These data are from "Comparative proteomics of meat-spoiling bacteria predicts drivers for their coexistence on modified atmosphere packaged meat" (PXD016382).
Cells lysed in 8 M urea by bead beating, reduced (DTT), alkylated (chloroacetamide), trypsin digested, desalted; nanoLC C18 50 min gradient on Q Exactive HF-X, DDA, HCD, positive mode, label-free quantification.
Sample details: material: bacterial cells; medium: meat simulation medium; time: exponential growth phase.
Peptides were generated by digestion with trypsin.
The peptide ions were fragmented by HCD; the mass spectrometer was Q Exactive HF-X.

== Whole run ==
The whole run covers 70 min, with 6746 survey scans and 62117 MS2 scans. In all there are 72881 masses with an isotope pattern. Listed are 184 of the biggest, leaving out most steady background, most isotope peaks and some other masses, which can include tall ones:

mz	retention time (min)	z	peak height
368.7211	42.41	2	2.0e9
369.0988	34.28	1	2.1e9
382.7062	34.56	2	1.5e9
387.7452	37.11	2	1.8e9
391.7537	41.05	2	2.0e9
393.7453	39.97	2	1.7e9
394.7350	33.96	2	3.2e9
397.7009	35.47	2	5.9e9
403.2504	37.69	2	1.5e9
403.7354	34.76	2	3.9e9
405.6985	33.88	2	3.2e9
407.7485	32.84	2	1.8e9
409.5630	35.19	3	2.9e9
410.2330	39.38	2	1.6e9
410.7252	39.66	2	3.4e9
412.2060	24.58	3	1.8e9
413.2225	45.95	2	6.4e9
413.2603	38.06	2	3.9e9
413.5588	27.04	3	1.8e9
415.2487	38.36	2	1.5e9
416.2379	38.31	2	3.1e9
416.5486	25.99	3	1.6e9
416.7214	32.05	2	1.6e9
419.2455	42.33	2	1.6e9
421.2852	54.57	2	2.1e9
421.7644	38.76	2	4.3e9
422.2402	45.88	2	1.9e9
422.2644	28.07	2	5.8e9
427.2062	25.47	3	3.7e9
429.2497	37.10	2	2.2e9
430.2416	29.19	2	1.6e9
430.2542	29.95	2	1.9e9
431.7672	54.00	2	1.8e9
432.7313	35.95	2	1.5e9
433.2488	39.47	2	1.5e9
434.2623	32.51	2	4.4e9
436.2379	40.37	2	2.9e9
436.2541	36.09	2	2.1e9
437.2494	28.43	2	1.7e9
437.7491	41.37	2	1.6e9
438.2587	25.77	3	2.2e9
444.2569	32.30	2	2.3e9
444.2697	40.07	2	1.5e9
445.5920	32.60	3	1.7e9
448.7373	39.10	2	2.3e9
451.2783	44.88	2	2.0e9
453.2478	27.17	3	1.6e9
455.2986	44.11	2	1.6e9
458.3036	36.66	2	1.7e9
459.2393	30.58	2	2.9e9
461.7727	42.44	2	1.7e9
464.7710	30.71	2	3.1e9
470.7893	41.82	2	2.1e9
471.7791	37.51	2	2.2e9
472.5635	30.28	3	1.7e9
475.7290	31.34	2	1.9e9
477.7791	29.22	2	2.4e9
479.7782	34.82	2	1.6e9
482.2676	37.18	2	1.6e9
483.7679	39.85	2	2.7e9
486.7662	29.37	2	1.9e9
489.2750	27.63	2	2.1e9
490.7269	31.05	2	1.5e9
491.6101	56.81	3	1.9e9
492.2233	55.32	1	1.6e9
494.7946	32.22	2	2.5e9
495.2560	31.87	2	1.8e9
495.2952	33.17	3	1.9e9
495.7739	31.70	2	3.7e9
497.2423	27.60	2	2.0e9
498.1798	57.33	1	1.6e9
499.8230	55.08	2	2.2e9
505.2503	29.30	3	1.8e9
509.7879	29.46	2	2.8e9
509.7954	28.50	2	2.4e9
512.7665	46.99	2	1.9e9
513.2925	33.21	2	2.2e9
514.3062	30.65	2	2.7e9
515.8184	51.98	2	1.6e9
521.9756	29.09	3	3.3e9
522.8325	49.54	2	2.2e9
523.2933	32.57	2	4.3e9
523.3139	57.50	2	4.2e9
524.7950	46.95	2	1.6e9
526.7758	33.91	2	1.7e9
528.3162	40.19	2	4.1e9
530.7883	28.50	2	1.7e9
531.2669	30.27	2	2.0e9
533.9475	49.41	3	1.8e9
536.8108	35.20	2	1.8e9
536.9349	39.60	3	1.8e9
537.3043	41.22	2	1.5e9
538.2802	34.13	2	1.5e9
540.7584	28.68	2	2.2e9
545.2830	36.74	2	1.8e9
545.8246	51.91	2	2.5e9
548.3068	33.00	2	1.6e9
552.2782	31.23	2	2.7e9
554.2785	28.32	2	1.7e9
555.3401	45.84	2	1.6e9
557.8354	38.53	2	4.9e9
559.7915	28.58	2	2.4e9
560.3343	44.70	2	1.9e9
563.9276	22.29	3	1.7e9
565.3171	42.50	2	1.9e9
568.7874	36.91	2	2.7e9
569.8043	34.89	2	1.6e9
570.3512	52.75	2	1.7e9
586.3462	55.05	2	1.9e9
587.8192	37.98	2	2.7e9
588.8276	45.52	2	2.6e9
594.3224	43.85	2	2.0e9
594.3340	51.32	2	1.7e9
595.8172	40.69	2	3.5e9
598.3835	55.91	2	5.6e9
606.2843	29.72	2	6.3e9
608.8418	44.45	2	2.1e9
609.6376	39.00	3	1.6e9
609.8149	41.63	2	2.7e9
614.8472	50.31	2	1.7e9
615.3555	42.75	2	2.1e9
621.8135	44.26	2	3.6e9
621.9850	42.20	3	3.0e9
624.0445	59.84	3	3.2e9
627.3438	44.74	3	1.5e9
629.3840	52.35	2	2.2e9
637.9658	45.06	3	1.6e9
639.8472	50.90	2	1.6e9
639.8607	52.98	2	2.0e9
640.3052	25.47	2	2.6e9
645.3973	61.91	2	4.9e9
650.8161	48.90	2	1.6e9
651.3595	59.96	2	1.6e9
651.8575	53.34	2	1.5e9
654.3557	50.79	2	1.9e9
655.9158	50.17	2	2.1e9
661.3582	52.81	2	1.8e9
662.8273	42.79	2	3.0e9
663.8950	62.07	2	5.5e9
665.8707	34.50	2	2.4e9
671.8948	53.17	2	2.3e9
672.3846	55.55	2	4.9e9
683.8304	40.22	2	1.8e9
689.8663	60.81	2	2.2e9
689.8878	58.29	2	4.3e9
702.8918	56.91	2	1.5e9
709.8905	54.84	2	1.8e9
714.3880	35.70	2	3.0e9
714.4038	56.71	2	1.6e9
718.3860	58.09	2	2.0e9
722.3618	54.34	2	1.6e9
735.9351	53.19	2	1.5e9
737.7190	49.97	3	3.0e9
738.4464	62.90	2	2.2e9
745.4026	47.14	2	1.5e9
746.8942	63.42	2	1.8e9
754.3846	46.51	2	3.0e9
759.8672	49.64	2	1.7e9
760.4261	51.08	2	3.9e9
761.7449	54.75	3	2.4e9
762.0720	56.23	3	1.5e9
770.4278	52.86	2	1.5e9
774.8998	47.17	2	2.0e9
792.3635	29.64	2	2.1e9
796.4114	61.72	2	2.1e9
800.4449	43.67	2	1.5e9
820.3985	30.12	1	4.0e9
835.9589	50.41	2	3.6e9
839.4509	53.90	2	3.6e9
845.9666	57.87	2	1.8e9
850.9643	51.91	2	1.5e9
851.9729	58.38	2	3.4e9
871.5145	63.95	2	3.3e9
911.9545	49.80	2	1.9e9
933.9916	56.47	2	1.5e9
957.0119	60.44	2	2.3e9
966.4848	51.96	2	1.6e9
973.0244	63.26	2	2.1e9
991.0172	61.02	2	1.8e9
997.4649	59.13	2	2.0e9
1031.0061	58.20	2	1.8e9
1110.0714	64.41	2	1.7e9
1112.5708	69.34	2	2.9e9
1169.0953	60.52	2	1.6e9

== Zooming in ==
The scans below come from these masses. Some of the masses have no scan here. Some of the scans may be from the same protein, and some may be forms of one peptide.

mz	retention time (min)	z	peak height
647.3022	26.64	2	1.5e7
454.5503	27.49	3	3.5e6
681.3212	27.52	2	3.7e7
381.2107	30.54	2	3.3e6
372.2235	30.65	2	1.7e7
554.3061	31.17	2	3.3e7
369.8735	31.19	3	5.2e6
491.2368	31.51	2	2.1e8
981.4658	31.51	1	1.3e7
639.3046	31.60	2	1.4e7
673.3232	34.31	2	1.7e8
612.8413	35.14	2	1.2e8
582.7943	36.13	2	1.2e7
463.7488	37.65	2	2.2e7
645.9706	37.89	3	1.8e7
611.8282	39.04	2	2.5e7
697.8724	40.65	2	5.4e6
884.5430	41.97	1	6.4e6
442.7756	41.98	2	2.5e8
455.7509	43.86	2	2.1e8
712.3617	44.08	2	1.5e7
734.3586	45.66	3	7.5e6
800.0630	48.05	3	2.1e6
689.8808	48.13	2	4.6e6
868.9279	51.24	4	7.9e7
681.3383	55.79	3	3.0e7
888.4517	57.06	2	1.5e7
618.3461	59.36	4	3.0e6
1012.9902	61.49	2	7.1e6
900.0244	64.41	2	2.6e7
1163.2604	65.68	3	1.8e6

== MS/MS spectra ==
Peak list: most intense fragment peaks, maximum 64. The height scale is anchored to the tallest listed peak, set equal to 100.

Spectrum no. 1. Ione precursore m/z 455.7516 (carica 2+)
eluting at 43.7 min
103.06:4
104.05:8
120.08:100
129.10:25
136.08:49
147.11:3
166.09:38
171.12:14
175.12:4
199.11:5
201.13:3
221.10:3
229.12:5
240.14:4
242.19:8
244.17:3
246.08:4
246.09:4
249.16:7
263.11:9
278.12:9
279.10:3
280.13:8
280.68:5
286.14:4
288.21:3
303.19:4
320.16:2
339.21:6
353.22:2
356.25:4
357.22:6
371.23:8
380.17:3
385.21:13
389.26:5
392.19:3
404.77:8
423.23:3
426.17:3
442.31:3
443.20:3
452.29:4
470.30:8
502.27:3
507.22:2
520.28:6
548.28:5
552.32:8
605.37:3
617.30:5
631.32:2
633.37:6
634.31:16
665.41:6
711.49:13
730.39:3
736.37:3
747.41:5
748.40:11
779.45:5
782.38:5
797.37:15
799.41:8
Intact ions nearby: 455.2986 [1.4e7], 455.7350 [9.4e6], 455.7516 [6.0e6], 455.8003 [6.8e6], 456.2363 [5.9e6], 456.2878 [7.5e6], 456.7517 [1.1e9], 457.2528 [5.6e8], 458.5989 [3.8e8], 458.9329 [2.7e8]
Candidate sequences:
  MNIYTIR	99%
From: Phosphoglucomutase (CKN69_00480, A0A7Z8D3Z5)
Interpreted peaks: 136.08 [imm Y]; 552.32 [y4]; 104.05 [imm M]; 665.41 [y5]; 389.26 [y3]; 779.45 [y6]; 175.12 [y1]; 246.09 [b2]; 736.37 [b6]; 288.21 [y2]

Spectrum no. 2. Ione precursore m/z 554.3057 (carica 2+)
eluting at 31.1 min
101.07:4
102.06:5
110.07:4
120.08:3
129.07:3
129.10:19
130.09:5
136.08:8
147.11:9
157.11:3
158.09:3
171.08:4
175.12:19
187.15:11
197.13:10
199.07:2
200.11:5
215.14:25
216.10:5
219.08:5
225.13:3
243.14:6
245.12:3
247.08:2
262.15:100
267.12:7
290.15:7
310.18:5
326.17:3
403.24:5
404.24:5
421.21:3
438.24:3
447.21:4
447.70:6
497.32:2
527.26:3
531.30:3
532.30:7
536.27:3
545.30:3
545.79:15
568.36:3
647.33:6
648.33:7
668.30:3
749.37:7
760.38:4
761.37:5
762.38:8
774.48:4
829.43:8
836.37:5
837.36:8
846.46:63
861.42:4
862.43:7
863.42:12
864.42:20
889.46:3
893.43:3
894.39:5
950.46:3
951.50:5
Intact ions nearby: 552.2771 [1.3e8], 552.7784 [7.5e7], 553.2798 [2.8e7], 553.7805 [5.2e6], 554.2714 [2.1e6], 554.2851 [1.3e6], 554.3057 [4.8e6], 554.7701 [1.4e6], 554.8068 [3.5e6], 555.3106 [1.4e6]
Candidate sequences:
  RGVAIAYDSR	99%
From: Phosphoglucomutase (CKN69_00480, A0A7Z8D3Z5)
Interpreted peaks: 262.15 [y2]; 846.46 [b8]; 175.12 [y1]; 545.79 [precursor-NH3++]; 829.43 [b8-NH3]; 136.08 [imm Y]; 951.50 [y9]; 568.36 [b6]; 245.12 [y2-NH3]; 158.09 [y1-NH3]; 157.11 [y1-H2O]; 545.30 [precursor-H2O++]; 497.32 [b5]

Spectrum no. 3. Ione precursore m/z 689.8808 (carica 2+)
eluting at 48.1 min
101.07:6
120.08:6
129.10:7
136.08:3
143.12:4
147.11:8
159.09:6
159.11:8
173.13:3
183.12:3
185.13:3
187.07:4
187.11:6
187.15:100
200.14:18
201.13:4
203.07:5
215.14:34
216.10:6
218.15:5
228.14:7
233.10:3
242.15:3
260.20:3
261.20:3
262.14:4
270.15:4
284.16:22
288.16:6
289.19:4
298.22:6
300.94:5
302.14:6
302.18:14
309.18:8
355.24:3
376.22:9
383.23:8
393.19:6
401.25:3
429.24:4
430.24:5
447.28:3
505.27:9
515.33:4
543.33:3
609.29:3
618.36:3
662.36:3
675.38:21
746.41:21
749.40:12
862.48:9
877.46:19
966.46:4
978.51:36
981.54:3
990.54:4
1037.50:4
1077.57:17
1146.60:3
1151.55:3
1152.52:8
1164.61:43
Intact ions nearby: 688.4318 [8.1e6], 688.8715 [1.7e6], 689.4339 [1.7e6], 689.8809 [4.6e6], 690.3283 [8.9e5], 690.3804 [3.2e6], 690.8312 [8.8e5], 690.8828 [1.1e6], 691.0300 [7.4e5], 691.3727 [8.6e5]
Candidate sequences:
  TISVTMAGIEGTAK	90%
From: a variant or close relative of Phosphoglucomutase (CKN69_00480, A0A7Z8D3Z5)
Interpreted peaks: 187.15 [a2]; 1164.61 [y12]; 978.51 [y10]; 215.14 [b2]; 284.16 [b3-H2O]; 675.38 [y7]; 746.41 [y8]; 877.46 [y9]; 200.14 [y2-H2O]; 1077.57 [y11]; 302.18 [b3]; 376.22 [y4]; 505.27 [y5]; 147.11 [y1]; 159.11 [internal SV-CO]; 383.23 [b4-H2O]; 129.10 [y1-H2O]; 187.11 [internal SV]; 288.16 [internal SVT]; 218.15 [y2]; 270.15 [internal SVT-H2O]; 201.13 [y2-NH3]; 187.07 [internal EG]; 401.25 [b4]; 242.15 [internal AGI]; 233.10 [internal TM]; 1146.60 [y12-H2O]; 618.36 [y6]
Another precursor seems to contribute: SDVSQLSMEIAAK, 2+, precursor 689.86. Ions: 203.07 [b2]; 289.19 [y3]; 302.14 [b3]; 662.36 [y6]; 749.40 [y7]; 862.48 [y8]; 990.54 [y9]

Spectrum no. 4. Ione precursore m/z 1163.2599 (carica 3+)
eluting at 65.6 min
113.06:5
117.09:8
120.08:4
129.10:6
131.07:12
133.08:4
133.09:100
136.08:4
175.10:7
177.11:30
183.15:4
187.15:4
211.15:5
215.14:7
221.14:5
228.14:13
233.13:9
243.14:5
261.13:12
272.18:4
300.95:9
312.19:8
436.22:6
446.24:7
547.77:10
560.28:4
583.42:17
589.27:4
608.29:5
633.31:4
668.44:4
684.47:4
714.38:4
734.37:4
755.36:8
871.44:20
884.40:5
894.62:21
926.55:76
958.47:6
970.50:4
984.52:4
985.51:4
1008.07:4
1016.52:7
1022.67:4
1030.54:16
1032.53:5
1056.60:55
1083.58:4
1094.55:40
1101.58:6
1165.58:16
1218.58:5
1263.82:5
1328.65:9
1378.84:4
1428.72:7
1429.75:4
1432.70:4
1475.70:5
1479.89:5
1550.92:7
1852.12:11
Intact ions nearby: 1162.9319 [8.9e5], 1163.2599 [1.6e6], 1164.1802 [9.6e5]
Candidate sequences:
  LKAELIELENNDTVLEDAFYAPLEFGTAGM(+15.99)R isolated at M+2	80%
From: Phosphoglucomutase (CKN69_00480, A0A7Z8D3Z5), if the peptide is right
Interpreted peaks: 1094.55 [y10]; 1030.54 [y10-CH4SO]; 1165.58 [y11]; 547.77 [y10++]; 1328.65 [y12]; 755.36 [y7]; 1101.58 [y11-CH4SO]; 608.29 [y6]; 884.40 [y8]; 1475.70 [y13]; 668.44 [b6]; 120.08 [imm F]; 136.08 [imm Y]; 970.50 [b17++]

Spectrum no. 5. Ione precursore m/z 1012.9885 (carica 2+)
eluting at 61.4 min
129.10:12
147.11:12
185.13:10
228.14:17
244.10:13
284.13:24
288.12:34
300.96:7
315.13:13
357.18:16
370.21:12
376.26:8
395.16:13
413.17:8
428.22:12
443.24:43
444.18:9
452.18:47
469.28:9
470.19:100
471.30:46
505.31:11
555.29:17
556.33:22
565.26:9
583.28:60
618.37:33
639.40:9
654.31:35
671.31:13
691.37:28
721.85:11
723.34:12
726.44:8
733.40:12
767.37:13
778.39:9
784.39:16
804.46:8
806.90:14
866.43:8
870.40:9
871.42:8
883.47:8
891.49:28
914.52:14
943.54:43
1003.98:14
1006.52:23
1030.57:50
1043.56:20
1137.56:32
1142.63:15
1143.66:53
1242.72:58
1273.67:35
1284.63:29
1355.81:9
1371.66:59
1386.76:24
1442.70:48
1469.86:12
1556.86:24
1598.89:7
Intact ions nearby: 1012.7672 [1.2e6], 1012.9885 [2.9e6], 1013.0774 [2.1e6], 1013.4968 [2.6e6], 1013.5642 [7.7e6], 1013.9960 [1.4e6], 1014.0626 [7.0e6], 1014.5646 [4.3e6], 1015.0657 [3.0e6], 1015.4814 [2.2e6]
Candidate sequences:
  (-17.03)-QATEGLASFMDSLGEETKK	99%
From: Phosphoglucomutase (CKN69_00480, A0A7Z8D3Z5)
Interpreted peaks: 470.19 [b5]; 583.28 [b6]; 1371.66 [y12]; 1442.70 [y13]; 452.18 [b5-H2O]; 654.31 [b7]; 288.12 [internal TEG]; 1137.56 [y10]; 1284.63 [y11]; 891.49 [y8]; 691.37 [y6]; 284.13 [b3]; 1006.52 [y9]; 555.29 [a6]; 806.90 [y15++]; 1003.98 [precursor-H2O++]; 395.16 [b4-H2O]; 129.10 [y1-H2O]; 723.34 [b8-H2O]; 147.11 [y1]; 721.85 [y13++]; 505.31 [y4]; 185.13 [internal LA]; 870.40 [b9-H2O]; 565.26 [b6-H2O]; 778.39 [y14++]; 871.42 [y16++]; 413.17 [b4]; 376.26 [y3]; 804.46 [y7]

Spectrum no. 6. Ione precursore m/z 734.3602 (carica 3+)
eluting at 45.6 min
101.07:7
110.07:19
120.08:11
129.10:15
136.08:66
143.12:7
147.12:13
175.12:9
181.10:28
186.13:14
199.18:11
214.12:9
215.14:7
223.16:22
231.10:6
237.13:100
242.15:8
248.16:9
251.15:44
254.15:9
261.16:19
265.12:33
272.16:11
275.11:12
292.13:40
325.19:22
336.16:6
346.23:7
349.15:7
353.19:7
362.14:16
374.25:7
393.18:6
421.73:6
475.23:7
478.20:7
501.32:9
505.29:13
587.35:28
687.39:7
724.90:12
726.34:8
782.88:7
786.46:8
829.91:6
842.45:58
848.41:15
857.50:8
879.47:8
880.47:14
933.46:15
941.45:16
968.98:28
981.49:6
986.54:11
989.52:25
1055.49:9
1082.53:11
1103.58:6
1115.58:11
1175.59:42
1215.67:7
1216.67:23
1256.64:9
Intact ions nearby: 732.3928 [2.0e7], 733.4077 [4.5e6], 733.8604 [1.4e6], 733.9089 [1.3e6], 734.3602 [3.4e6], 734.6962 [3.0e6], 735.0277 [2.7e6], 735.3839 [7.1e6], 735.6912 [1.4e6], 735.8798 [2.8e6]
Candidate sequences:
  TYAGIMITASHNPAEYNGYK	90%
From: Phosphoglucomutase (CKN69_00480, A0A7Z8D3Z5)
Interpreted peaks: 237.13 [a2]; 136.08 [imm Y]; 265.12 [b2]; 968.98 [y18++]; 110.07 [imm H]; 941.45 [y8]; 848.41 [y15++]; 129.10 [y1-H2O]; 933.46 [y17++]; 147.12 [y1]; 1055.49 [y9]; 242.15 [internal AGI]; 726.34 [y13++]; 782.88 [y14++]; 393.18 [b4]; 336.16 [b3]
Another precursor seems to contribute: YQGEFPEDINVR, 2+, precursor 733.85. Ions: 175.12 [y1]; 292.13 [b2]; 478.20 [b4]; 501.32 [y4]; 842.45 [y7]; 989.52 [y8]; 1175.59 [y10]

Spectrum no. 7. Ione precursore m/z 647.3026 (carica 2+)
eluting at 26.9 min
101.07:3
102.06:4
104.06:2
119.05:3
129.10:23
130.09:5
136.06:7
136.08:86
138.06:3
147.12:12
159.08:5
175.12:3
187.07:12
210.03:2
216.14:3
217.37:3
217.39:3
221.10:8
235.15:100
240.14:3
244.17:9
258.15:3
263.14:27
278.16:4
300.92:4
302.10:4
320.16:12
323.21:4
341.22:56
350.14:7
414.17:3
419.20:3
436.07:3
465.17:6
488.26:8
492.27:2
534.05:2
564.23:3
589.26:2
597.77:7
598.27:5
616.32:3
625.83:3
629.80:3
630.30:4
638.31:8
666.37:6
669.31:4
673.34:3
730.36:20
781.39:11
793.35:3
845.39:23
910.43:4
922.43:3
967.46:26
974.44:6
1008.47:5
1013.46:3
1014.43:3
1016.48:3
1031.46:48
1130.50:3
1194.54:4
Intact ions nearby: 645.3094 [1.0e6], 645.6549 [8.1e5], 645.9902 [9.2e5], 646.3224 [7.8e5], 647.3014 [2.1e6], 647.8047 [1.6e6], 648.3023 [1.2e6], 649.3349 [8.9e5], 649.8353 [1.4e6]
Candidate sequences:
  VYGEDGGQM(+15.99)PPK	99%
From: Phosphoglucomutase (CKN69_00480, A0A7Z8D3Z5)
Interpreted peaks: 235.15 [a2]; 136.08 [imm Y]; 341.22 [y3]; 1031.46 [y10]; 263.14 [b2]; 967.46 [y10-CH4SO]; 129.10 [y1-H2O]; 845.39 [y8]; 730.36 [y7]; 147.12 [y1]; 320.16 [b3]; 187.07 [internal GE]; 781.39 [y8-CH4SO]; 244.17 [y2]; 221.10 [internal YG]; 488.26 [y4]; 597.77 [y11++]; 350.14 [internal YGE]; 666.37 [y7-CH4SO]; 974.44 [y9]; 465.17 [internal YGED]; 159.08 [internal GE-CO]; 130.09 [y1-NH3]; 323.21 [y3-H2O]; 102.06 [imm E]; 302.10 [internal GED]; 101.07 [imm Q]; 616.32 [y5]; 1013.46 [y10-H2O]; 673.34 [y6]; 564.23 [b5]; 1014.43 [y10-NH3]; 104.06 [imm M]; 589.26 [y11-NH3++]

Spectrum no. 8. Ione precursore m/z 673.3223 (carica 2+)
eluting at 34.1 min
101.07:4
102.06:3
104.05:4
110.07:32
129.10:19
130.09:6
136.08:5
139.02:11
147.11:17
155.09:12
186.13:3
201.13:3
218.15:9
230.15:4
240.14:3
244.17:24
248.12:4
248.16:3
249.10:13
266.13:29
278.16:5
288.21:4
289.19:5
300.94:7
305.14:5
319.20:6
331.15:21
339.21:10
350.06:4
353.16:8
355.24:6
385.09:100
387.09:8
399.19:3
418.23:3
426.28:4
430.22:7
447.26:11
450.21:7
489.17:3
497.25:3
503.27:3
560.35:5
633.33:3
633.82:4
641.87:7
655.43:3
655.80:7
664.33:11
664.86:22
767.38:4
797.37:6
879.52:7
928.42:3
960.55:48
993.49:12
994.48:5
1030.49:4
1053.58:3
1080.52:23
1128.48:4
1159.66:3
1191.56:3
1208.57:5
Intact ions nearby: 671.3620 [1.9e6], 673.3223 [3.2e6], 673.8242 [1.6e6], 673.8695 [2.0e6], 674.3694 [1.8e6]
Candidate sequences:
  HQSPEFAMEAAK	99%
From: Phosphoglucomutase (CKN69_00480, A0A7Z8D3Z5)
Interpreted peaks: 110.07 [imm H]; 266.13 [b2]; 1080.52 [y10]; 129.10 [y1-H2O]; 147.11 [y1]; 249.10 [b2-NH3]; 993.49 [y9]; 664.33 [precursor-H2O++]; 218.15 [y2]; 353.16 [b3]; 450.21 [b4]; 130.09 [y1-NH3]; 797.37 [b7]; 289.19 [y3]; 1208.57 [y11]; 248.12 [b2-H2O]; 101.07 [imm Q]; 104.05 [imm M]; 767.38 [y7]; 1128.48 [b10]; 102.06 [imm E]; 201.13 [y2-NH3]; 1191.56 [y11-NH3]; 928.42 [b8]; 399.19 [b7++]; 497.25 [y9++]; 418.23 [y4]

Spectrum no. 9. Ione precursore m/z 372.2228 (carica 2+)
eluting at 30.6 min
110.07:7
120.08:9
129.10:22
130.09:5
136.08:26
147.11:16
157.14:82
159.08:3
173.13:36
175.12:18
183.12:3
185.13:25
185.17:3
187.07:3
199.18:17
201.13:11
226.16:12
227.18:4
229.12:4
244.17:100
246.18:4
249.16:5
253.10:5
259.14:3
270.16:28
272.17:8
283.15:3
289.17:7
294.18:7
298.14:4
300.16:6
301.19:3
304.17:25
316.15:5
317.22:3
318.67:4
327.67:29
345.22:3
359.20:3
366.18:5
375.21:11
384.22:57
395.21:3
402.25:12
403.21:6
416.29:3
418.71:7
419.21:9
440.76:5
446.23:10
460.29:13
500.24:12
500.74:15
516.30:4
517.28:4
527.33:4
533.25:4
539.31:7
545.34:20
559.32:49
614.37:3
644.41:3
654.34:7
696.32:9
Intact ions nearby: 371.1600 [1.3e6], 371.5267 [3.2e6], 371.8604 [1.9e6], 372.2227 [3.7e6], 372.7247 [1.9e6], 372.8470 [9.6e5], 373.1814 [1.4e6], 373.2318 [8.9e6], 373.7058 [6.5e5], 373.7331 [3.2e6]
Candidate sequences:
  AIISDPK	90%
From: ABC transporter ATP-binding protein/permease (MX635_04780, A0AAW8R7M5)
Interpreted peaks: 244.17 [y2]; 157.14 [a2]; 559.32 [y5]; 185.13 [b2]; 129.10 [y1-H2O]; 147.11 [y1]; 226.16 [y2-H2O]; 446.23 [y4]; 130.09 [y1-NH3]; 316.15 [internal ISD]; 298.14 [internal ISD-H2O]; 359.20 [y3]

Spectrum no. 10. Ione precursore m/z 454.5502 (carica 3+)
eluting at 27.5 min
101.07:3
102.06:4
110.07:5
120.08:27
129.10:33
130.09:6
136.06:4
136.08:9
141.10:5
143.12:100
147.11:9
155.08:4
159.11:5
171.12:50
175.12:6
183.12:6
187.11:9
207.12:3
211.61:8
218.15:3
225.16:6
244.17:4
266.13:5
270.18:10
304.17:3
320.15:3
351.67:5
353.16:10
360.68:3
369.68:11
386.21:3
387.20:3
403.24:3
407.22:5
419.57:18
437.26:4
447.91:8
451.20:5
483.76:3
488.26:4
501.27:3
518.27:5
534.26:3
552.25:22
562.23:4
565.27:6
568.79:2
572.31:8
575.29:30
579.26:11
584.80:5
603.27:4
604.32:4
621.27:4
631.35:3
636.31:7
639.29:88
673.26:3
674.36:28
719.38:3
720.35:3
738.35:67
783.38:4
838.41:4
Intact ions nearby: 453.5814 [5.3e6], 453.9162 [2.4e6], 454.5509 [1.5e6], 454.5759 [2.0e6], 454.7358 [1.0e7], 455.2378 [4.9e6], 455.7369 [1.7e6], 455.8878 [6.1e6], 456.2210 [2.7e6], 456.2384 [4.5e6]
Relative to scan 8, this peptide measures about 16.00 Da heavier. The peaks in common include that scan's b2, b3, y1 and y2. Moved by the same mass: that scan's y7 to 783.38.
Candidate sequences:
  HQSPEFAM(+15.99)EAAK	90%
From: Phosphoglucomutase (CKN69_00480, A0A7Z8D3Z5)
Interpreted peaks: 129.10 [y1-H2O]; 120.08 [imm F]; 579.26 [b5]; 353.16 [b3]; 147.11 [y1]; 572.31 [y6-CH4SO]; 636.31 [y6]; 565.27 [y5]; 130.09 [y1-NH3]; 266.13 [b2]; 110.07 [imm H]; 783.38 [y7]; 102.06 [imm E]; 562.23 [b5-NH3]; 719.38 [y7-CH4SO]; 501.27 [y5-CH4SO]; 218.15 [y2]; 101.07 [imm Q]

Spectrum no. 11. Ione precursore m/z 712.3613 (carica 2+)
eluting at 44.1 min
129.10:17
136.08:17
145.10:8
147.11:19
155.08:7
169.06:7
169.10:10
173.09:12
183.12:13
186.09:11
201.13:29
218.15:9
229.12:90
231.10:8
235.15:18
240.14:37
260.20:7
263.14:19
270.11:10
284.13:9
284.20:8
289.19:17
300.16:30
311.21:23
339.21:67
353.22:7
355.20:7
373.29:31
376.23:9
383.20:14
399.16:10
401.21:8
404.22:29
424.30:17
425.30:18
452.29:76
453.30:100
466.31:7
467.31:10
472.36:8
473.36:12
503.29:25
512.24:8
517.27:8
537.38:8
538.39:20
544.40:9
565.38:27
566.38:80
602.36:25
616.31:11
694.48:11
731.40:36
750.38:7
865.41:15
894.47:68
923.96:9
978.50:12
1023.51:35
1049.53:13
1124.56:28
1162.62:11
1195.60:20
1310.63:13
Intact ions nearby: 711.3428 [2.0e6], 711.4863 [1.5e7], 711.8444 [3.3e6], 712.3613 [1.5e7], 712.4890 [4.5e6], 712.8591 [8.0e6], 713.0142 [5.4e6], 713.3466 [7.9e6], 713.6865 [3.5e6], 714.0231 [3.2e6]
Candidate sequences:
  LDATEYEVVDAAK	99%
From: ABC transporter ATP-binding protein/permease (MX635_04780, A0AAW8R7M5)
Interpreted peaks: 229.12 [b2]; 894.47 [y8]; 731.40 [y7]; 1023.51 [y9]; 300.16 [b3]; 404.22 [y4]; 201.13 [a2]; 1124.56 [y10]; 503.29 [y5]; 602.36 [y6]; 1195.60 [y11]; 147.11 [y1]; 129.10 [y1-H2O]; 289.19 [y3]; 136.08 [imm Y]; 383.20 [b4-H2O]; 1310.63 [y12]; 218.15 [y2]; 401.21 [b4]; 512.24 [b5-H2O]
Another precursor seems to contribute: YVLAIDQGTTSTR, 2+, precursor 712.88. Ions: 263.14 [b2]; 376.23 [b3]; 865.41 [y8]; 978.50 [y9]; 1049.53 [y10]; 1162.62 [y11]

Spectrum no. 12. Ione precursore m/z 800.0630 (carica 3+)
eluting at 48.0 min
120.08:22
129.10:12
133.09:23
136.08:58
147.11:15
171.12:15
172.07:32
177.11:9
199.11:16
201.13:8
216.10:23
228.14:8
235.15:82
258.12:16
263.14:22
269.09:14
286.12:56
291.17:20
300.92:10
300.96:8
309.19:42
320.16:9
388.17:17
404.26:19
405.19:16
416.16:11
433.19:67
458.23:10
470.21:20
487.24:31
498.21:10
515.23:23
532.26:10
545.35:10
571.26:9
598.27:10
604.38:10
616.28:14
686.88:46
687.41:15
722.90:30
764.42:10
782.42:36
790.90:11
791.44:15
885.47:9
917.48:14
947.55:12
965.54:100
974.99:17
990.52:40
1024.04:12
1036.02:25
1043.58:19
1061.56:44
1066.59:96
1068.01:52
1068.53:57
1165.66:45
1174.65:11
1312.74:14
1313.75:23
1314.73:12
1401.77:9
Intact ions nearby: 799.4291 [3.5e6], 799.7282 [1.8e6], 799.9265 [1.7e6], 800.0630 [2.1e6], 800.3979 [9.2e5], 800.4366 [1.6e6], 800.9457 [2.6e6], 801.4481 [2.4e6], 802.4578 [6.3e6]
Candidate sequences:
  VYGEDGGQM(+15.99)PPKEADALTTFVR isolated at M+1	55%
From: Phosphoglucomutase (CKN69_00480, A0A7Z8D3Z5), if the peptide is right
Interpreted peaks: 235.15 [a2]; 136.08 [imm Y]; 1068.01 [y20++]; 722.90 [y13++]; 1036.02 [y20-CH4SO++]; 120.08 [imm F]; 263.14 [b2]; 974.99 [y18++]; 917.48 [y17++]; 320.16 [b3]; 885.47 [y17-CH4SO++]

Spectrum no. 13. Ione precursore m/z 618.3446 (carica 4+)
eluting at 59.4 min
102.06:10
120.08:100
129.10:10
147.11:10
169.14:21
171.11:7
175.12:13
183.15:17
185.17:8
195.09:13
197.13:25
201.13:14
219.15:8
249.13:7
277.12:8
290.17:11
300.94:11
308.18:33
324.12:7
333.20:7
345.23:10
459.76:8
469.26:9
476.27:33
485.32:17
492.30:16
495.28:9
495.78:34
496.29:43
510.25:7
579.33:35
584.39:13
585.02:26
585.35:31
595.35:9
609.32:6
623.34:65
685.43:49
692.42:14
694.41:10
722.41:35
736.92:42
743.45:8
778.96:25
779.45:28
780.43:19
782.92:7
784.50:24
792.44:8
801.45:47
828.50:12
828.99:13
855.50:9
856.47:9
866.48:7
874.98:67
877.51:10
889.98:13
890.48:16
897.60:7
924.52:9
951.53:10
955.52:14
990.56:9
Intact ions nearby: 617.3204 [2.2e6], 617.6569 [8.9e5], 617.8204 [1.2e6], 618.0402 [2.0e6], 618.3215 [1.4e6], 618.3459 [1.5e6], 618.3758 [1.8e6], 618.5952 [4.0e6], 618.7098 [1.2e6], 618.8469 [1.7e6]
Candidate sequences:
  HGIPAFVFESLRPTPELSFAVR	99%
From: Phosphoglucomutase (CKN69_00480, A0A7Z8D3Z5)
Interpreted peaks: 120.08 [imm F]; 874.98 [y15++]; 623.34 [b6]; 801.45 [y14++]; 736.92 [y13++]; 722.41 [b7]; 579.33 [y5]; 476.27 [b5]; 308.18 [b3]; 492.30 [y4]; 890.48 [b16++ iso1]; 692.42 [y6]; 201.13 [internal SL]; 889.98 [b16++]; 175.12 [y1]; 195.09 [b2]; 290.17 [y5++]; 345.23 [y3]; 102.06 [imm E]; 694.41 [a7]; 924.52 [y16++]; 595.35 [a6]; 277.12 [internal FE]; 792.44 [y14-H2O++]; 459.76 [y8++]; 249.13 [internal FE-CO]; 171.11 [internal GI]

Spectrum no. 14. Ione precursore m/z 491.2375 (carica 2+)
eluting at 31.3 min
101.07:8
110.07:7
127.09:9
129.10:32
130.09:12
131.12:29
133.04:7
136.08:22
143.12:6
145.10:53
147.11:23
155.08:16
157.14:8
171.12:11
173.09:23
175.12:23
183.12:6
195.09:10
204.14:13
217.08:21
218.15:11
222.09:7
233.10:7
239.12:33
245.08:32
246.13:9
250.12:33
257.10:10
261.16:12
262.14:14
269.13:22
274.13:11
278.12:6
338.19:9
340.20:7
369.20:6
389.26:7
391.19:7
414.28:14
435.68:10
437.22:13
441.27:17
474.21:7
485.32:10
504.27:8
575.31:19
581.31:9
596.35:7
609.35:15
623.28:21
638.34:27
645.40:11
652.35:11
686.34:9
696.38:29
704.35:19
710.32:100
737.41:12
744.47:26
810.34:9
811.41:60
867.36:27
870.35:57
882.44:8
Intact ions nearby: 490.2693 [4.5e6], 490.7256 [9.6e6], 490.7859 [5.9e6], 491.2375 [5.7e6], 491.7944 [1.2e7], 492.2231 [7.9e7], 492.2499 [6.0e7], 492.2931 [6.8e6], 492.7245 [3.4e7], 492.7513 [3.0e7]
Candidate sequences:
  NYEALEDK	99%
From: Phosphoglucomutase (CKN69_00480, A0A7Z8D3Z5)
Interpreted peaks: 250.12 [a2]; 129.10 [y1-H2O]; 147.11 [y1]; 136.08 [imm Y]; 575.31 [y5]; 704.35 [y6]; 262.14 [y2]; 130.09 [y1-NH3]; 686.34 [y6-H2O]; 504.27 [y4]; 391.19 [y3]; 278.12 [b2]

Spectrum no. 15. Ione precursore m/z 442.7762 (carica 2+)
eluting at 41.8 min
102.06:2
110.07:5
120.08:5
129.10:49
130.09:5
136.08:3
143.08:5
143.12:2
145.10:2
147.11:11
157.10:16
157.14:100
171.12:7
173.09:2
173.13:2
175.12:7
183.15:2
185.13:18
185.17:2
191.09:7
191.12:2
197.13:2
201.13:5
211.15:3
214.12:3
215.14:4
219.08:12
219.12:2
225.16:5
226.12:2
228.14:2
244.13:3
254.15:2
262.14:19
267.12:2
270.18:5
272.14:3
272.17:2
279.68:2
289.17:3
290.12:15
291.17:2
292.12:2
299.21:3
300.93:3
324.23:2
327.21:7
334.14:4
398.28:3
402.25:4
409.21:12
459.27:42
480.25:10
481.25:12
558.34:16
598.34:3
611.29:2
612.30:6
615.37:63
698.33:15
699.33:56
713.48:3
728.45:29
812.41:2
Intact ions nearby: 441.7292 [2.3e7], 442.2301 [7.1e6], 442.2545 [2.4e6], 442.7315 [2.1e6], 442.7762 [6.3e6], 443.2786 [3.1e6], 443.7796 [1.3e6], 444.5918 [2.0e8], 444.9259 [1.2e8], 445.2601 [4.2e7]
Candidate sequences:
  GVLGVGINR	99%
From: Phosphoglucomutase (CKN69_00480, A0A7Z8D3Z5)
Interpreted peaks: 615.37 [y6]; 129.10 [a2]; 459.27 [y4]; 728.45 [y7]; 157.10 [b2]; 558.34 [y5]; 175.12 [y1]; 327.21 [b4]; 270.18 [b3]; 402.25 [y3]; 299.21 [a4]; 289.17 [y2]; 214.12 [internal GVG]; 598.34 [y6-NH3]; 272.14 [y2-NH3]; 279.68 [y5++]
Another precursor seems to contribute: AISMAFDK, 2+, precursor 441.73. Ions: 147.11 [y1]; 185.13 [b2]; 262.14 [y2]; 409.21 [y3]; 480.25 [y4]; 611.29 [y5]; 698.33 [y6]

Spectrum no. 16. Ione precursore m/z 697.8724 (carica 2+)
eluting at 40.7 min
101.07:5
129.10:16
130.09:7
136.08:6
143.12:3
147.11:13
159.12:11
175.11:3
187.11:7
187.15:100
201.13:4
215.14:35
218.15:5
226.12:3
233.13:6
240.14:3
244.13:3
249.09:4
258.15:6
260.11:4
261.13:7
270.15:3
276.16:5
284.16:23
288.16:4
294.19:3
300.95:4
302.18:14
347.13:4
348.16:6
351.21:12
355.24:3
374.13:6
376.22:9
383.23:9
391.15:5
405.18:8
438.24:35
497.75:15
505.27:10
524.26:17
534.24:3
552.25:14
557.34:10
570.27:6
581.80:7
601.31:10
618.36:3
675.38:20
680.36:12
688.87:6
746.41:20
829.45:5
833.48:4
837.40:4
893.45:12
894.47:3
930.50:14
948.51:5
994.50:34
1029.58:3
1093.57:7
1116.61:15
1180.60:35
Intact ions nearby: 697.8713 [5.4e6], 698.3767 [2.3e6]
Relative to scan 3, the neutral mass is about 15.98 Da heavier. Shared peaks include that scan's b3, y1, y2, y4, y5, y6, y7 and y8. Moved by the same mass: scan 3's y9 to 893.45, y10 to 994.50, y11 to 1093.57, y12 to 1180.60.
Candidate sequences:
  TISVTM(+15.99)AGIEGTAK	99%
From: a variant or close relative of Phosphoglucomutase (CKN69_00480, A0A7Z8D3Z5)
Interpreted peaks: 187.15 [a2]; 215.14 [b2]; 1180.60 [y12]; 994.50 [y10]; 284.16 [b3-H2O]; 675.38 [y7]; 746.41 [y8]; 129.10 [y1-H2O]; 1116.61 [y12-CH4SO]; 497.75 [y10++]; 930.50 [y10-CH4SO]; 302.18 [b3]; 147.11 [y1]; 893.45 [y9]; 159.12 [internal SV-CO]; 505.27 [y5]; 376.22 [y4]; 383.23 [b4-H2O]; 130.09 [y1-NH3]; 581.80 [y12-H2O++]; 187.11 [internal SV]; 1093.57 [y11]; 348.16 [internal VTM(+15.99)]; 688.87 [precursor-H2O++]; 218.15 [y2]; 829.45 [y9-CH4SO]; 249.09 [internal TM(+15.99)]; 201.13 [y2-NH3]; 288.16 [internal SVT]; 1029.58 [y11-CH4SO]; 618.36 [y6]; 270.15 [internal SVT-H2O]

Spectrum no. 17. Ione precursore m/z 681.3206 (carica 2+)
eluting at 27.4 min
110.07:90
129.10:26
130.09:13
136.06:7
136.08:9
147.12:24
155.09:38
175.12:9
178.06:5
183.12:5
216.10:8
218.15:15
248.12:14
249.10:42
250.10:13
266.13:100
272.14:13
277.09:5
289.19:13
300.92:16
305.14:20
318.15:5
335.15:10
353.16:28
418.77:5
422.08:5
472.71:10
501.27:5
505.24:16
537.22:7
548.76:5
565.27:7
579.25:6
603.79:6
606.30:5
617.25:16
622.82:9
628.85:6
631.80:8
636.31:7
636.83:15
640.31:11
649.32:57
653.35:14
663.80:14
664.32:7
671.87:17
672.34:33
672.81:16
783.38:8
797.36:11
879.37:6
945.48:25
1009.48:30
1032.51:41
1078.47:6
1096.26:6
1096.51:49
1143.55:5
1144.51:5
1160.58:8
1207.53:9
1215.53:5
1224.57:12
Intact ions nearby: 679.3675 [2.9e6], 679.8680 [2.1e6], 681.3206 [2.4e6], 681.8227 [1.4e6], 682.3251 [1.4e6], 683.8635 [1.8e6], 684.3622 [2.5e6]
The same neutral mass as scan 10, at another charge and at about the same time. The peaks in common include scan 10's b2, b3, b5, y1, y2, y5, y6 and y7.
Candidate sequences:
  HQSPEFAM(+15.99)EAAK	99%
From: Phosphoglucomutase (CKN69_00480, A0A7Z8D3Z5)
Interpreted peaks: 266.13 [b2]; 110.07 [imm H]; 649.32 [precursor-CH4SO++]; 1096.51 [y10]; 249.10 [b2-NH3]; 1032.51 [y10-CH4SO]; 1009.48 [y9]; 353.16 [b3]; 129.10 [y1-H2O]; 945.48 [y9-CH4SO]; 147.12 [y1]; 505.24 [y9++]; 672.81 [precursor-NH3++]; 218.15 [y2]; 248.12 [b2-H2O]; 130.09 [y1-NH3]; 289.19 [y3]; 1224.57 [y11]; 797.36 [b7]; 335.15 [b3-H2O]; 472.71 [b8++]; 1207.53 [y11-NH3]; 1160.58 [y11-CH4SO]; 216.10 [internal QS]; 783.38 [y7]; 537.22 [b9++]; 636.31 [y6]; 565.27 [y5]; 603.79 [y11-H2O++]; 579.25 [b5]; 548.76 [y10++]; 1215.53 [b11]; 501.27 [y5-CH4SO]; 277.09 [internal M(+15.99)E]

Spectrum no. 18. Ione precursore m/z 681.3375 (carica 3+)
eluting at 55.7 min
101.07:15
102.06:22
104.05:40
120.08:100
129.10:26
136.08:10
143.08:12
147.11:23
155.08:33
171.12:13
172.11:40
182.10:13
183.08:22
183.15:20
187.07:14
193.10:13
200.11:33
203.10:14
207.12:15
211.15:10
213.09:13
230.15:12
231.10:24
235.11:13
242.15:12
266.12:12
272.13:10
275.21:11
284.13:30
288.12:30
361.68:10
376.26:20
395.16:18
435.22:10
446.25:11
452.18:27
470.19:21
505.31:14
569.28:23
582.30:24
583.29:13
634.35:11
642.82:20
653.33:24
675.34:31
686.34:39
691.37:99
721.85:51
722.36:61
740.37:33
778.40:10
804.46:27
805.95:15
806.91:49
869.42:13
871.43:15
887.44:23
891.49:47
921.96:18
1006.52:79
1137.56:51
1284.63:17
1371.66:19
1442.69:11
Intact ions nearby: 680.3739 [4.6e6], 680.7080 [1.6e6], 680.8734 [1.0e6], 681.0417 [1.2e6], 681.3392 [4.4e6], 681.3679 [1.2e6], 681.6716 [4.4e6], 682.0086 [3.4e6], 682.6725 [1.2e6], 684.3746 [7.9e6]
Relative to scan 5, the neutral mass is about 17.03 Da heavier. Shared peaks include scan 5's y9, y10, y11, y12, y13++, y14++, y15++ and y16++.
Candidate sequences:
  QATEGLASFMDSLGEETKK	99%
From: Phosphoglucomutase (CKN69_00480, A0A7Z8D3Z5)
Interpreted peaks: 120.08 [imm F]; 691.37 [y6]; 1006.52 [y9]; 722.36 [y13++ iso1]; 721.85 [y13++]; 1137.56 [y10]; 806.91 [y15++]; 891.49 [y8]; 172.11 [a2]; 104.05 [imm M]; 686.34 [y12++]; 740.37 [b8-H2O]; 200.11 [b2]; 675.34 [precursor-H2O+++]; 284.13 [b3-NH3]; 288.12 [internal TEG]; 804.46 [y7]; 129.10 [y1-H2O]; 582.30 [b6-H2O]; 653.33 [b7-H2O]; 231.10 [internal TE]; 887.44 [b9-H2O]; 569.28 [y10++]; 147.11 [y1]; 102.06 [imm E]; 183.08 [b2-NH3]; 470.19 [b5-NH3]; 642.82 [y11++]; 376.26 [y3]; 1371.66 [y12]; 921.96 [y17++]; 1284.63 [y11]; 871.43 [y16++]; 101.07 [a1]; 207.12 [internal SF-CO]; 187.07 [internal EG]; 505.31 [y4]; 203.10 [internal TE-CO]; 171.12 [internal GL]; 213.09 [internal TE-H2O]; 182.10 [b2-H2O]; 235.11 [internal SF]; 242.15 [internal GLA]; 230.15 [internal TK]; 446.25 [y8++]; 275.21 [y2]; 634.35 [y5]; 778.40 [y14++]

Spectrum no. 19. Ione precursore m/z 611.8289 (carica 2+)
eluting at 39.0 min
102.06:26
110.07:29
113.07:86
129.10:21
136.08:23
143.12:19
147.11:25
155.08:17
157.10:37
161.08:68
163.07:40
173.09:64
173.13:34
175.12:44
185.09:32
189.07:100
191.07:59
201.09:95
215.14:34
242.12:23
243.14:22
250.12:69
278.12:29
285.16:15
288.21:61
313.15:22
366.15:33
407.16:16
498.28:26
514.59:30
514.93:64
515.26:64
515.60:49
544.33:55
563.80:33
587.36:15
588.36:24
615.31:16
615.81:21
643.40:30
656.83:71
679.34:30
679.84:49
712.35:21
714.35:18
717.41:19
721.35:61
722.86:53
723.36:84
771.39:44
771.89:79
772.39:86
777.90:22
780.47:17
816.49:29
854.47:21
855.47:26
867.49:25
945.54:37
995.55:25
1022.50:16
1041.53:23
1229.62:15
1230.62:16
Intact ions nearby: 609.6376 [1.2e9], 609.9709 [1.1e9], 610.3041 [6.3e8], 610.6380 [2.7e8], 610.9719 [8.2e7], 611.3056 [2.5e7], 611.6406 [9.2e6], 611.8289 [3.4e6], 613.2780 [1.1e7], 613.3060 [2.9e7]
Compared with scan 14, the neutral mass is about 241.18 Da heavier. Shared peaks include scan 14's b2 and y1. Moved by the same mass: scan 14's y5 to 816.49 (y7 here), y6 to 945.54 (y8 here).
Candidate sequences:
  NYEALEDKLK	90%
From: Phosphoglucomutase (CKN69_00480, A0A7Z8D3Z5)
Interpreted peaks: 250.12 [a2]; 945.54 [y8]; 278.12 [b2]; 816.49 [y7]; 102.06 [imm E]; 147.11 [y1]; 136.08 [imm Y]; 129.10 [y1-H2O]; 407.16 [b3]

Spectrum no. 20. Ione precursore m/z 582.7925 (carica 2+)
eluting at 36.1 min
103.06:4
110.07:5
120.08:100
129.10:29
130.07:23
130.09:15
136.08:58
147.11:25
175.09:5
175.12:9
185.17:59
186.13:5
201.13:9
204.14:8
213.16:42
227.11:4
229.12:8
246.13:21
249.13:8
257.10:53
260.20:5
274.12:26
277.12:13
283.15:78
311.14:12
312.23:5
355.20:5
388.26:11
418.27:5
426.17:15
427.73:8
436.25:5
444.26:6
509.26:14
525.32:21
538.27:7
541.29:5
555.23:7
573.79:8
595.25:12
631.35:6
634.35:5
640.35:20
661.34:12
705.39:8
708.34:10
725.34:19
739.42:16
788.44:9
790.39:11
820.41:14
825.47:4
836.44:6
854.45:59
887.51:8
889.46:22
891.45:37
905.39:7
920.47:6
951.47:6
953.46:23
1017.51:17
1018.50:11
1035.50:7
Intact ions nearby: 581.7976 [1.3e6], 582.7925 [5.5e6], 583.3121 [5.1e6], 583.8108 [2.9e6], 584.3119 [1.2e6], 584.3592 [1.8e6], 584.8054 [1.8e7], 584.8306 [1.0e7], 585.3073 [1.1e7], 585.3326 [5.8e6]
Candidate sequences:
  FYDVDHGAIK	90%
From: ABC transporter ATP-binding protein/permease (MX635_04780, A0AAW8R7M5)
Interpreted peaks: 120.08 [imm F]; 283.15 [a2]; 854.45 [y8]; 136.08 [imm Y]; 129.10 [y1-H2O]; 147.11 [y1]; 525.32 [y5]; 640.35 [y6]; 1017.51 [y9]; 739.42 [y7]; 130.09 [y1-NH3]; 426.17 [b3]; 509.26 [y9++]; 311.14 [b2]; 388.26 [y4]; 573.79 [precursor-H2O++]; 427.73 [y8++]; 905.39 [b8]; 836.44 [y8-H2O]; 110.07 [imm H]; 260.20 [y2]

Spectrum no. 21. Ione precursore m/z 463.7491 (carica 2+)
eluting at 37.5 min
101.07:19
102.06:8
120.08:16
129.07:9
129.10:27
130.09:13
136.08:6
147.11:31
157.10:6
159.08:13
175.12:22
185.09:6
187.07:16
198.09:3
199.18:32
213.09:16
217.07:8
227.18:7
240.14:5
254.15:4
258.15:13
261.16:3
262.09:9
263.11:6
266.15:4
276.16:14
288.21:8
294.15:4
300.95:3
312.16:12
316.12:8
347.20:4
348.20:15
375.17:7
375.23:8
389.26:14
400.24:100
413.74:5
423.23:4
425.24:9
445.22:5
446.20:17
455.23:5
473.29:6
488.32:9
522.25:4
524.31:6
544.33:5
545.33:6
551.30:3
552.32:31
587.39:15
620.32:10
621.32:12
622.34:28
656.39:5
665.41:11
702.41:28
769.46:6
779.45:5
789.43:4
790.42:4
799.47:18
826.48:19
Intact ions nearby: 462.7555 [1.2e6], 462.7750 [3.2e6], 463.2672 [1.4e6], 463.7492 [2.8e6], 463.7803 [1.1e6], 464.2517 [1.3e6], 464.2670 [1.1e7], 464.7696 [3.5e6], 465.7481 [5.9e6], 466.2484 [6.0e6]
Against scan 1, the neutral mass is about 16.00 Da heavier. Recurring here: that scan's y1, y2, y3, y4, y5 and y6. Moved by the same mass: scan 1's b2 to 262.09.
Candidate sequences:
  M(+15.99)NIYTIR	99%
From: Phosphoglucomutase (CKN69_00480, A0A7Z8D3Z5)
Interpreted peaks: 552.32 [y4]; 175.12 [y1]; 389.26 [y3]; 665.41 [y5]; 262.09 [b2]; 288.21 [y2]; 375.17 [b3]; 136.08 [imm Y]; 779.45 [y6]; 455.23 [precursor-NH3++]; 198.09 [b2-CH4SO]

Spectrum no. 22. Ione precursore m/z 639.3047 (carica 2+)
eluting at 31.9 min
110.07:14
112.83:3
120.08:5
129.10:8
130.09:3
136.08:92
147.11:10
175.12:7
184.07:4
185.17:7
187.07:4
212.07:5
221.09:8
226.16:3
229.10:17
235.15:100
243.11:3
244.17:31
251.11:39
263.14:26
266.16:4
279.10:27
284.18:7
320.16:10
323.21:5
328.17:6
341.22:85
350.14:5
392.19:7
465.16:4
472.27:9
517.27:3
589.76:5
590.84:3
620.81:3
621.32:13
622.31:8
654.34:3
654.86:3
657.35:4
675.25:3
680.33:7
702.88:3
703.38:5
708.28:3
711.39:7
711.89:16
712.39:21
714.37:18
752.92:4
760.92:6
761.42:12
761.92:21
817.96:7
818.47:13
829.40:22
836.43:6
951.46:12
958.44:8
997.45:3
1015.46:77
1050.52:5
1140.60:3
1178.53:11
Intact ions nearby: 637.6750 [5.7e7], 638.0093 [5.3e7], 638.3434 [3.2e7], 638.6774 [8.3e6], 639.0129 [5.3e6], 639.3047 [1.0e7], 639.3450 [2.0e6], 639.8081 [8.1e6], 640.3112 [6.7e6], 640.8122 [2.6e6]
Against scan 7, the neutral mass is about 16.00 Da lighter. The peaks in common include that scan's b2, b3, y1, y2 and y3. Shifted by that mass: that scan's y4 to 472.27, y6 to 657.35, y7 to 714.37, y8 to 829.40, y9 to 958.44.
Candidate sequences:
  VYGEDGGQMPPK	99%
From: Phosphoglucomutase (CKN69_00480, A0A7Z8D3Z5)
Interpreted peaks: 235.15 [a2]; 136.08 [imm Y]; 341.22 [y3]; 1015.46 [y10]; 244.17 [y2]; 263.14 [b2]; 829.40 [y8]; 714.37 [y7]; 1178.53 [y11]; 147.11 [y1]; 320.16 [b3]; 472.27 [y4]; 129.10 [y1-H2O]; 958.44 [y9]; 221.09 [internal YG]; 589.76 [y11++]; 350.14 [internal YGE]; 323.21 [y3-H2O]; 465.16 [internal YGED]; 187.07 [internal GE]; 657.35 [y6]; 226.16 [y2-H2O]; 130.09 [y1-NH3]; 997.45 [y10-H2O]; 243.11 [internal GGQ]
Another precursor seems to contribute: NNVDGVYSADPK, 2+, precursor 639.81. Ions: 229.10 [b2]; 328.17 [b3]; 517.27 [y5]; 680.33 [y6]; 836.43 [y8]; 951.46 [y9]; 1050.52 [y10]

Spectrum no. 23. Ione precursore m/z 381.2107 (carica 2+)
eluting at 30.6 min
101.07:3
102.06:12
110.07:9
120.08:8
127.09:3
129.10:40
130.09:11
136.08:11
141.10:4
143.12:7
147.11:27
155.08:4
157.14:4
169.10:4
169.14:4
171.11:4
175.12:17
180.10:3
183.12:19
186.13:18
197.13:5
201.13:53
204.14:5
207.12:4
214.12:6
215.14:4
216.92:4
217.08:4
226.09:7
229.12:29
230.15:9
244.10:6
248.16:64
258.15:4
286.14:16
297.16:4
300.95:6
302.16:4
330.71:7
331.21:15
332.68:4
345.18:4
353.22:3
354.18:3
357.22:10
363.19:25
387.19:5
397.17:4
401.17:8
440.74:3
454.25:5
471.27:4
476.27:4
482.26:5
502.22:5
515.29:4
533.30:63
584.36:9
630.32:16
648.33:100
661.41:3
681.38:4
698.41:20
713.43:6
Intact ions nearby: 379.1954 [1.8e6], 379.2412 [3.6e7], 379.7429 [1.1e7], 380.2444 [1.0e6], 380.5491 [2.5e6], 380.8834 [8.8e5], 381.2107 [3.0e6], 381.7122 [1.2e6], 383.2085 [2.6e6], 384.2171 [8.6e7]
Candidate sequences:
  IDGIDTK	99%
From: ABC transporter ATP-binding protein/permease (MX635_04780, A0AAW8R7M5)
Interpreted peaks: 648.33 [y6]; 248.16 [y2]; 533.30 [y5]; 201.13 [a2]; 129.10 [y1-H2O]; 229.12 [b2]; 147.11 [y1]; 363.19 [y3]; 630.32 [y6-H2O]; 286.14 [b3]; 130.09 [y1-NH3]; 230.15 [y2-H2O]; 401.17 [internal DGID]; 143.12 [internal GI-CO]; 387.19 [internal GIDT]; 217.08 [internal DT]; 171.11 [internal GI]; 515.29 [y5-H2O]; 345.18 [y3-H2O]; 476.27 [y4]; 258.15 [a3]

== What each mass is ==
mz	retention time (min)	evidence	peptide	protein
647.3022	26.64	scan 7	VYGEDGGQM(+15.99)PPK	Phosphoglucomutase (A0A7Z8D3Z5)
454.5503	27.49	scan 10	HQSPEFAM(+15.99)EAAK	Phosphoglucomutase (A0A7Z8D3Z5)
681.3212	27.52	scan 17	HQSPEFAM(+15.99)EAAK	Phosphoglucomutase (A0A7Z8D3Z5)
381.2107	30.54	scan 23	IDGIDTK	ABC transporter ATP-binding protein/permease (A0AAW8R7M5)
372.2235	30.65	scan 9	AIISDPK	ABC transporter ATP-binding protein/permease (A0AAW8R7M5)
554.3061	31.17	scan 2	RGVAIAYDSR	Phosphoglucomutase (A0A7Z8D3Z5)
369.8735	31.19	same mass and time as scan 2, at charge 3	RGVAIAYDSR	Phosphoglucomutase (A0A7Z8D3Z5)
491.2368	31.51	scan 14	NYEALEDK	Phosphoglucomutase (A0A7Z8D3Z5)
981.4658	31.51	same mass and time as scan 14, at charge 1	NYEALEDK	Phosphoglucomutase (A0A7Z8D3Z5)
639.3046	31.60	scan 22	VYGEDGGQMPPK	Phosphoglucomutase (A0A7Z8D3Z5)
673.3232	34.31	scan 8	HQSPEFAMEAAK	Phosphoglucomutase (A0A7Z8D3Z5)
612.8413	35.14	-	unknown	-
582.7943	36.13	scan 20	FYDVDHGAIK	ABC transporter ATP-binding protein/permease (A0AAW8R7M5)
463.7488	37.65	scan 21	M(+15.99)NIYTIR	Phosphoglucomutase (A0A7Z8D3Z5)
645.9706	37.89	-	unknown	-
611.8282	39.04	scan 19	NYEALEDKLK	Phosphoglucomutase (A0A7Z8D3Z5)
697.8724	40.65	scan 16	TISVTM(+15.99)AGIEGTAK	a variant or close relative of Phosphoglucomutase (A0A7Z8D3Z5)
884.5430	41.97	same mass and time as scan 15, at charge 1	GVLGVGINR	Phosphoglucomutase (A0A7Z8D3Z5)
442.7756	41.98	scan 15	GVLGVGINR	Phosphoglucomutase (A0A7Z8D3Z5)
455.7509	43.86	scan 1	MNIYTIR	Phosphoglucomutase (A0A7Z8D3Z5)
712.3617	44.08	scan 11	LDATEYEVVDAAK	ABC transporter ATP-binding protein/permease (A0AAW8R7M5)
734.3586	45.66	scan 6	TYAGIMITASHNPAEYNGYK	Phosphoglucomutase (A0A7Z8D3Z5)
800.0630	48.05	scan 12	VYGEDGGQM(+15.99)PPKEADALTTFVR isolated at M+1 (uncertain)	Phosphoglucomutase (A0A7Z8D3Z5), if the peptide is right
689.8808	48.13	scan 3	TISVTMAGIEGTAK	a variant or close relative of Phosphoglucomutase (A0A7Z8D3Z5)
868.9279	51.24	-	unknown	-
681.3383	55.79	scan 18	QATEGLASFMDSLGEETKK	Phosphoglucomutase (A0A7Z8D3Z5)
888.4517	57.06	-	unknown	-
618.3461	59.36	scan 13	HGIPAFVFESLRPTPELSFAVR	Phosphoglucomutase (A0A7Z8D3Z5)
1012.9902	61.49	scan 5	(-17.03)-QATEGLASFMDSLGEETKK	Phosphoglucomutase (A0A7Z8D3Z5)
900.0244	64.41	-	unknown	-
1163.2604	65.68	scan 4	LKAELIELENNDTVLEDAFYAPLEFGTAGM(+15.99)R isolated at M+2 (uncertain)	Phosphoglucomutase (A0A7Z8D3Z5), if the peptide is right

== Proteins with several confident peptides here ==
- Scans 1, 2, 3, 5, 6, 7, 8, 10, 13, 14, 15, 16, 17, 18, 19, 21 and 22: 11 peptides of Phosphoglucomutase (CKN69_00480, A0A7Z8D3Z5) or of its close relatives. Scans 4 and 12 may belong here too.
- Scans 9, 11, 20 and 23: 4 peptides of ABC transporter ATP-binding protein/permease (MX635_04780, A0AAW8R7M5). These scans cover residues 400-416, 450-462 and 501-507 of its 592 residues.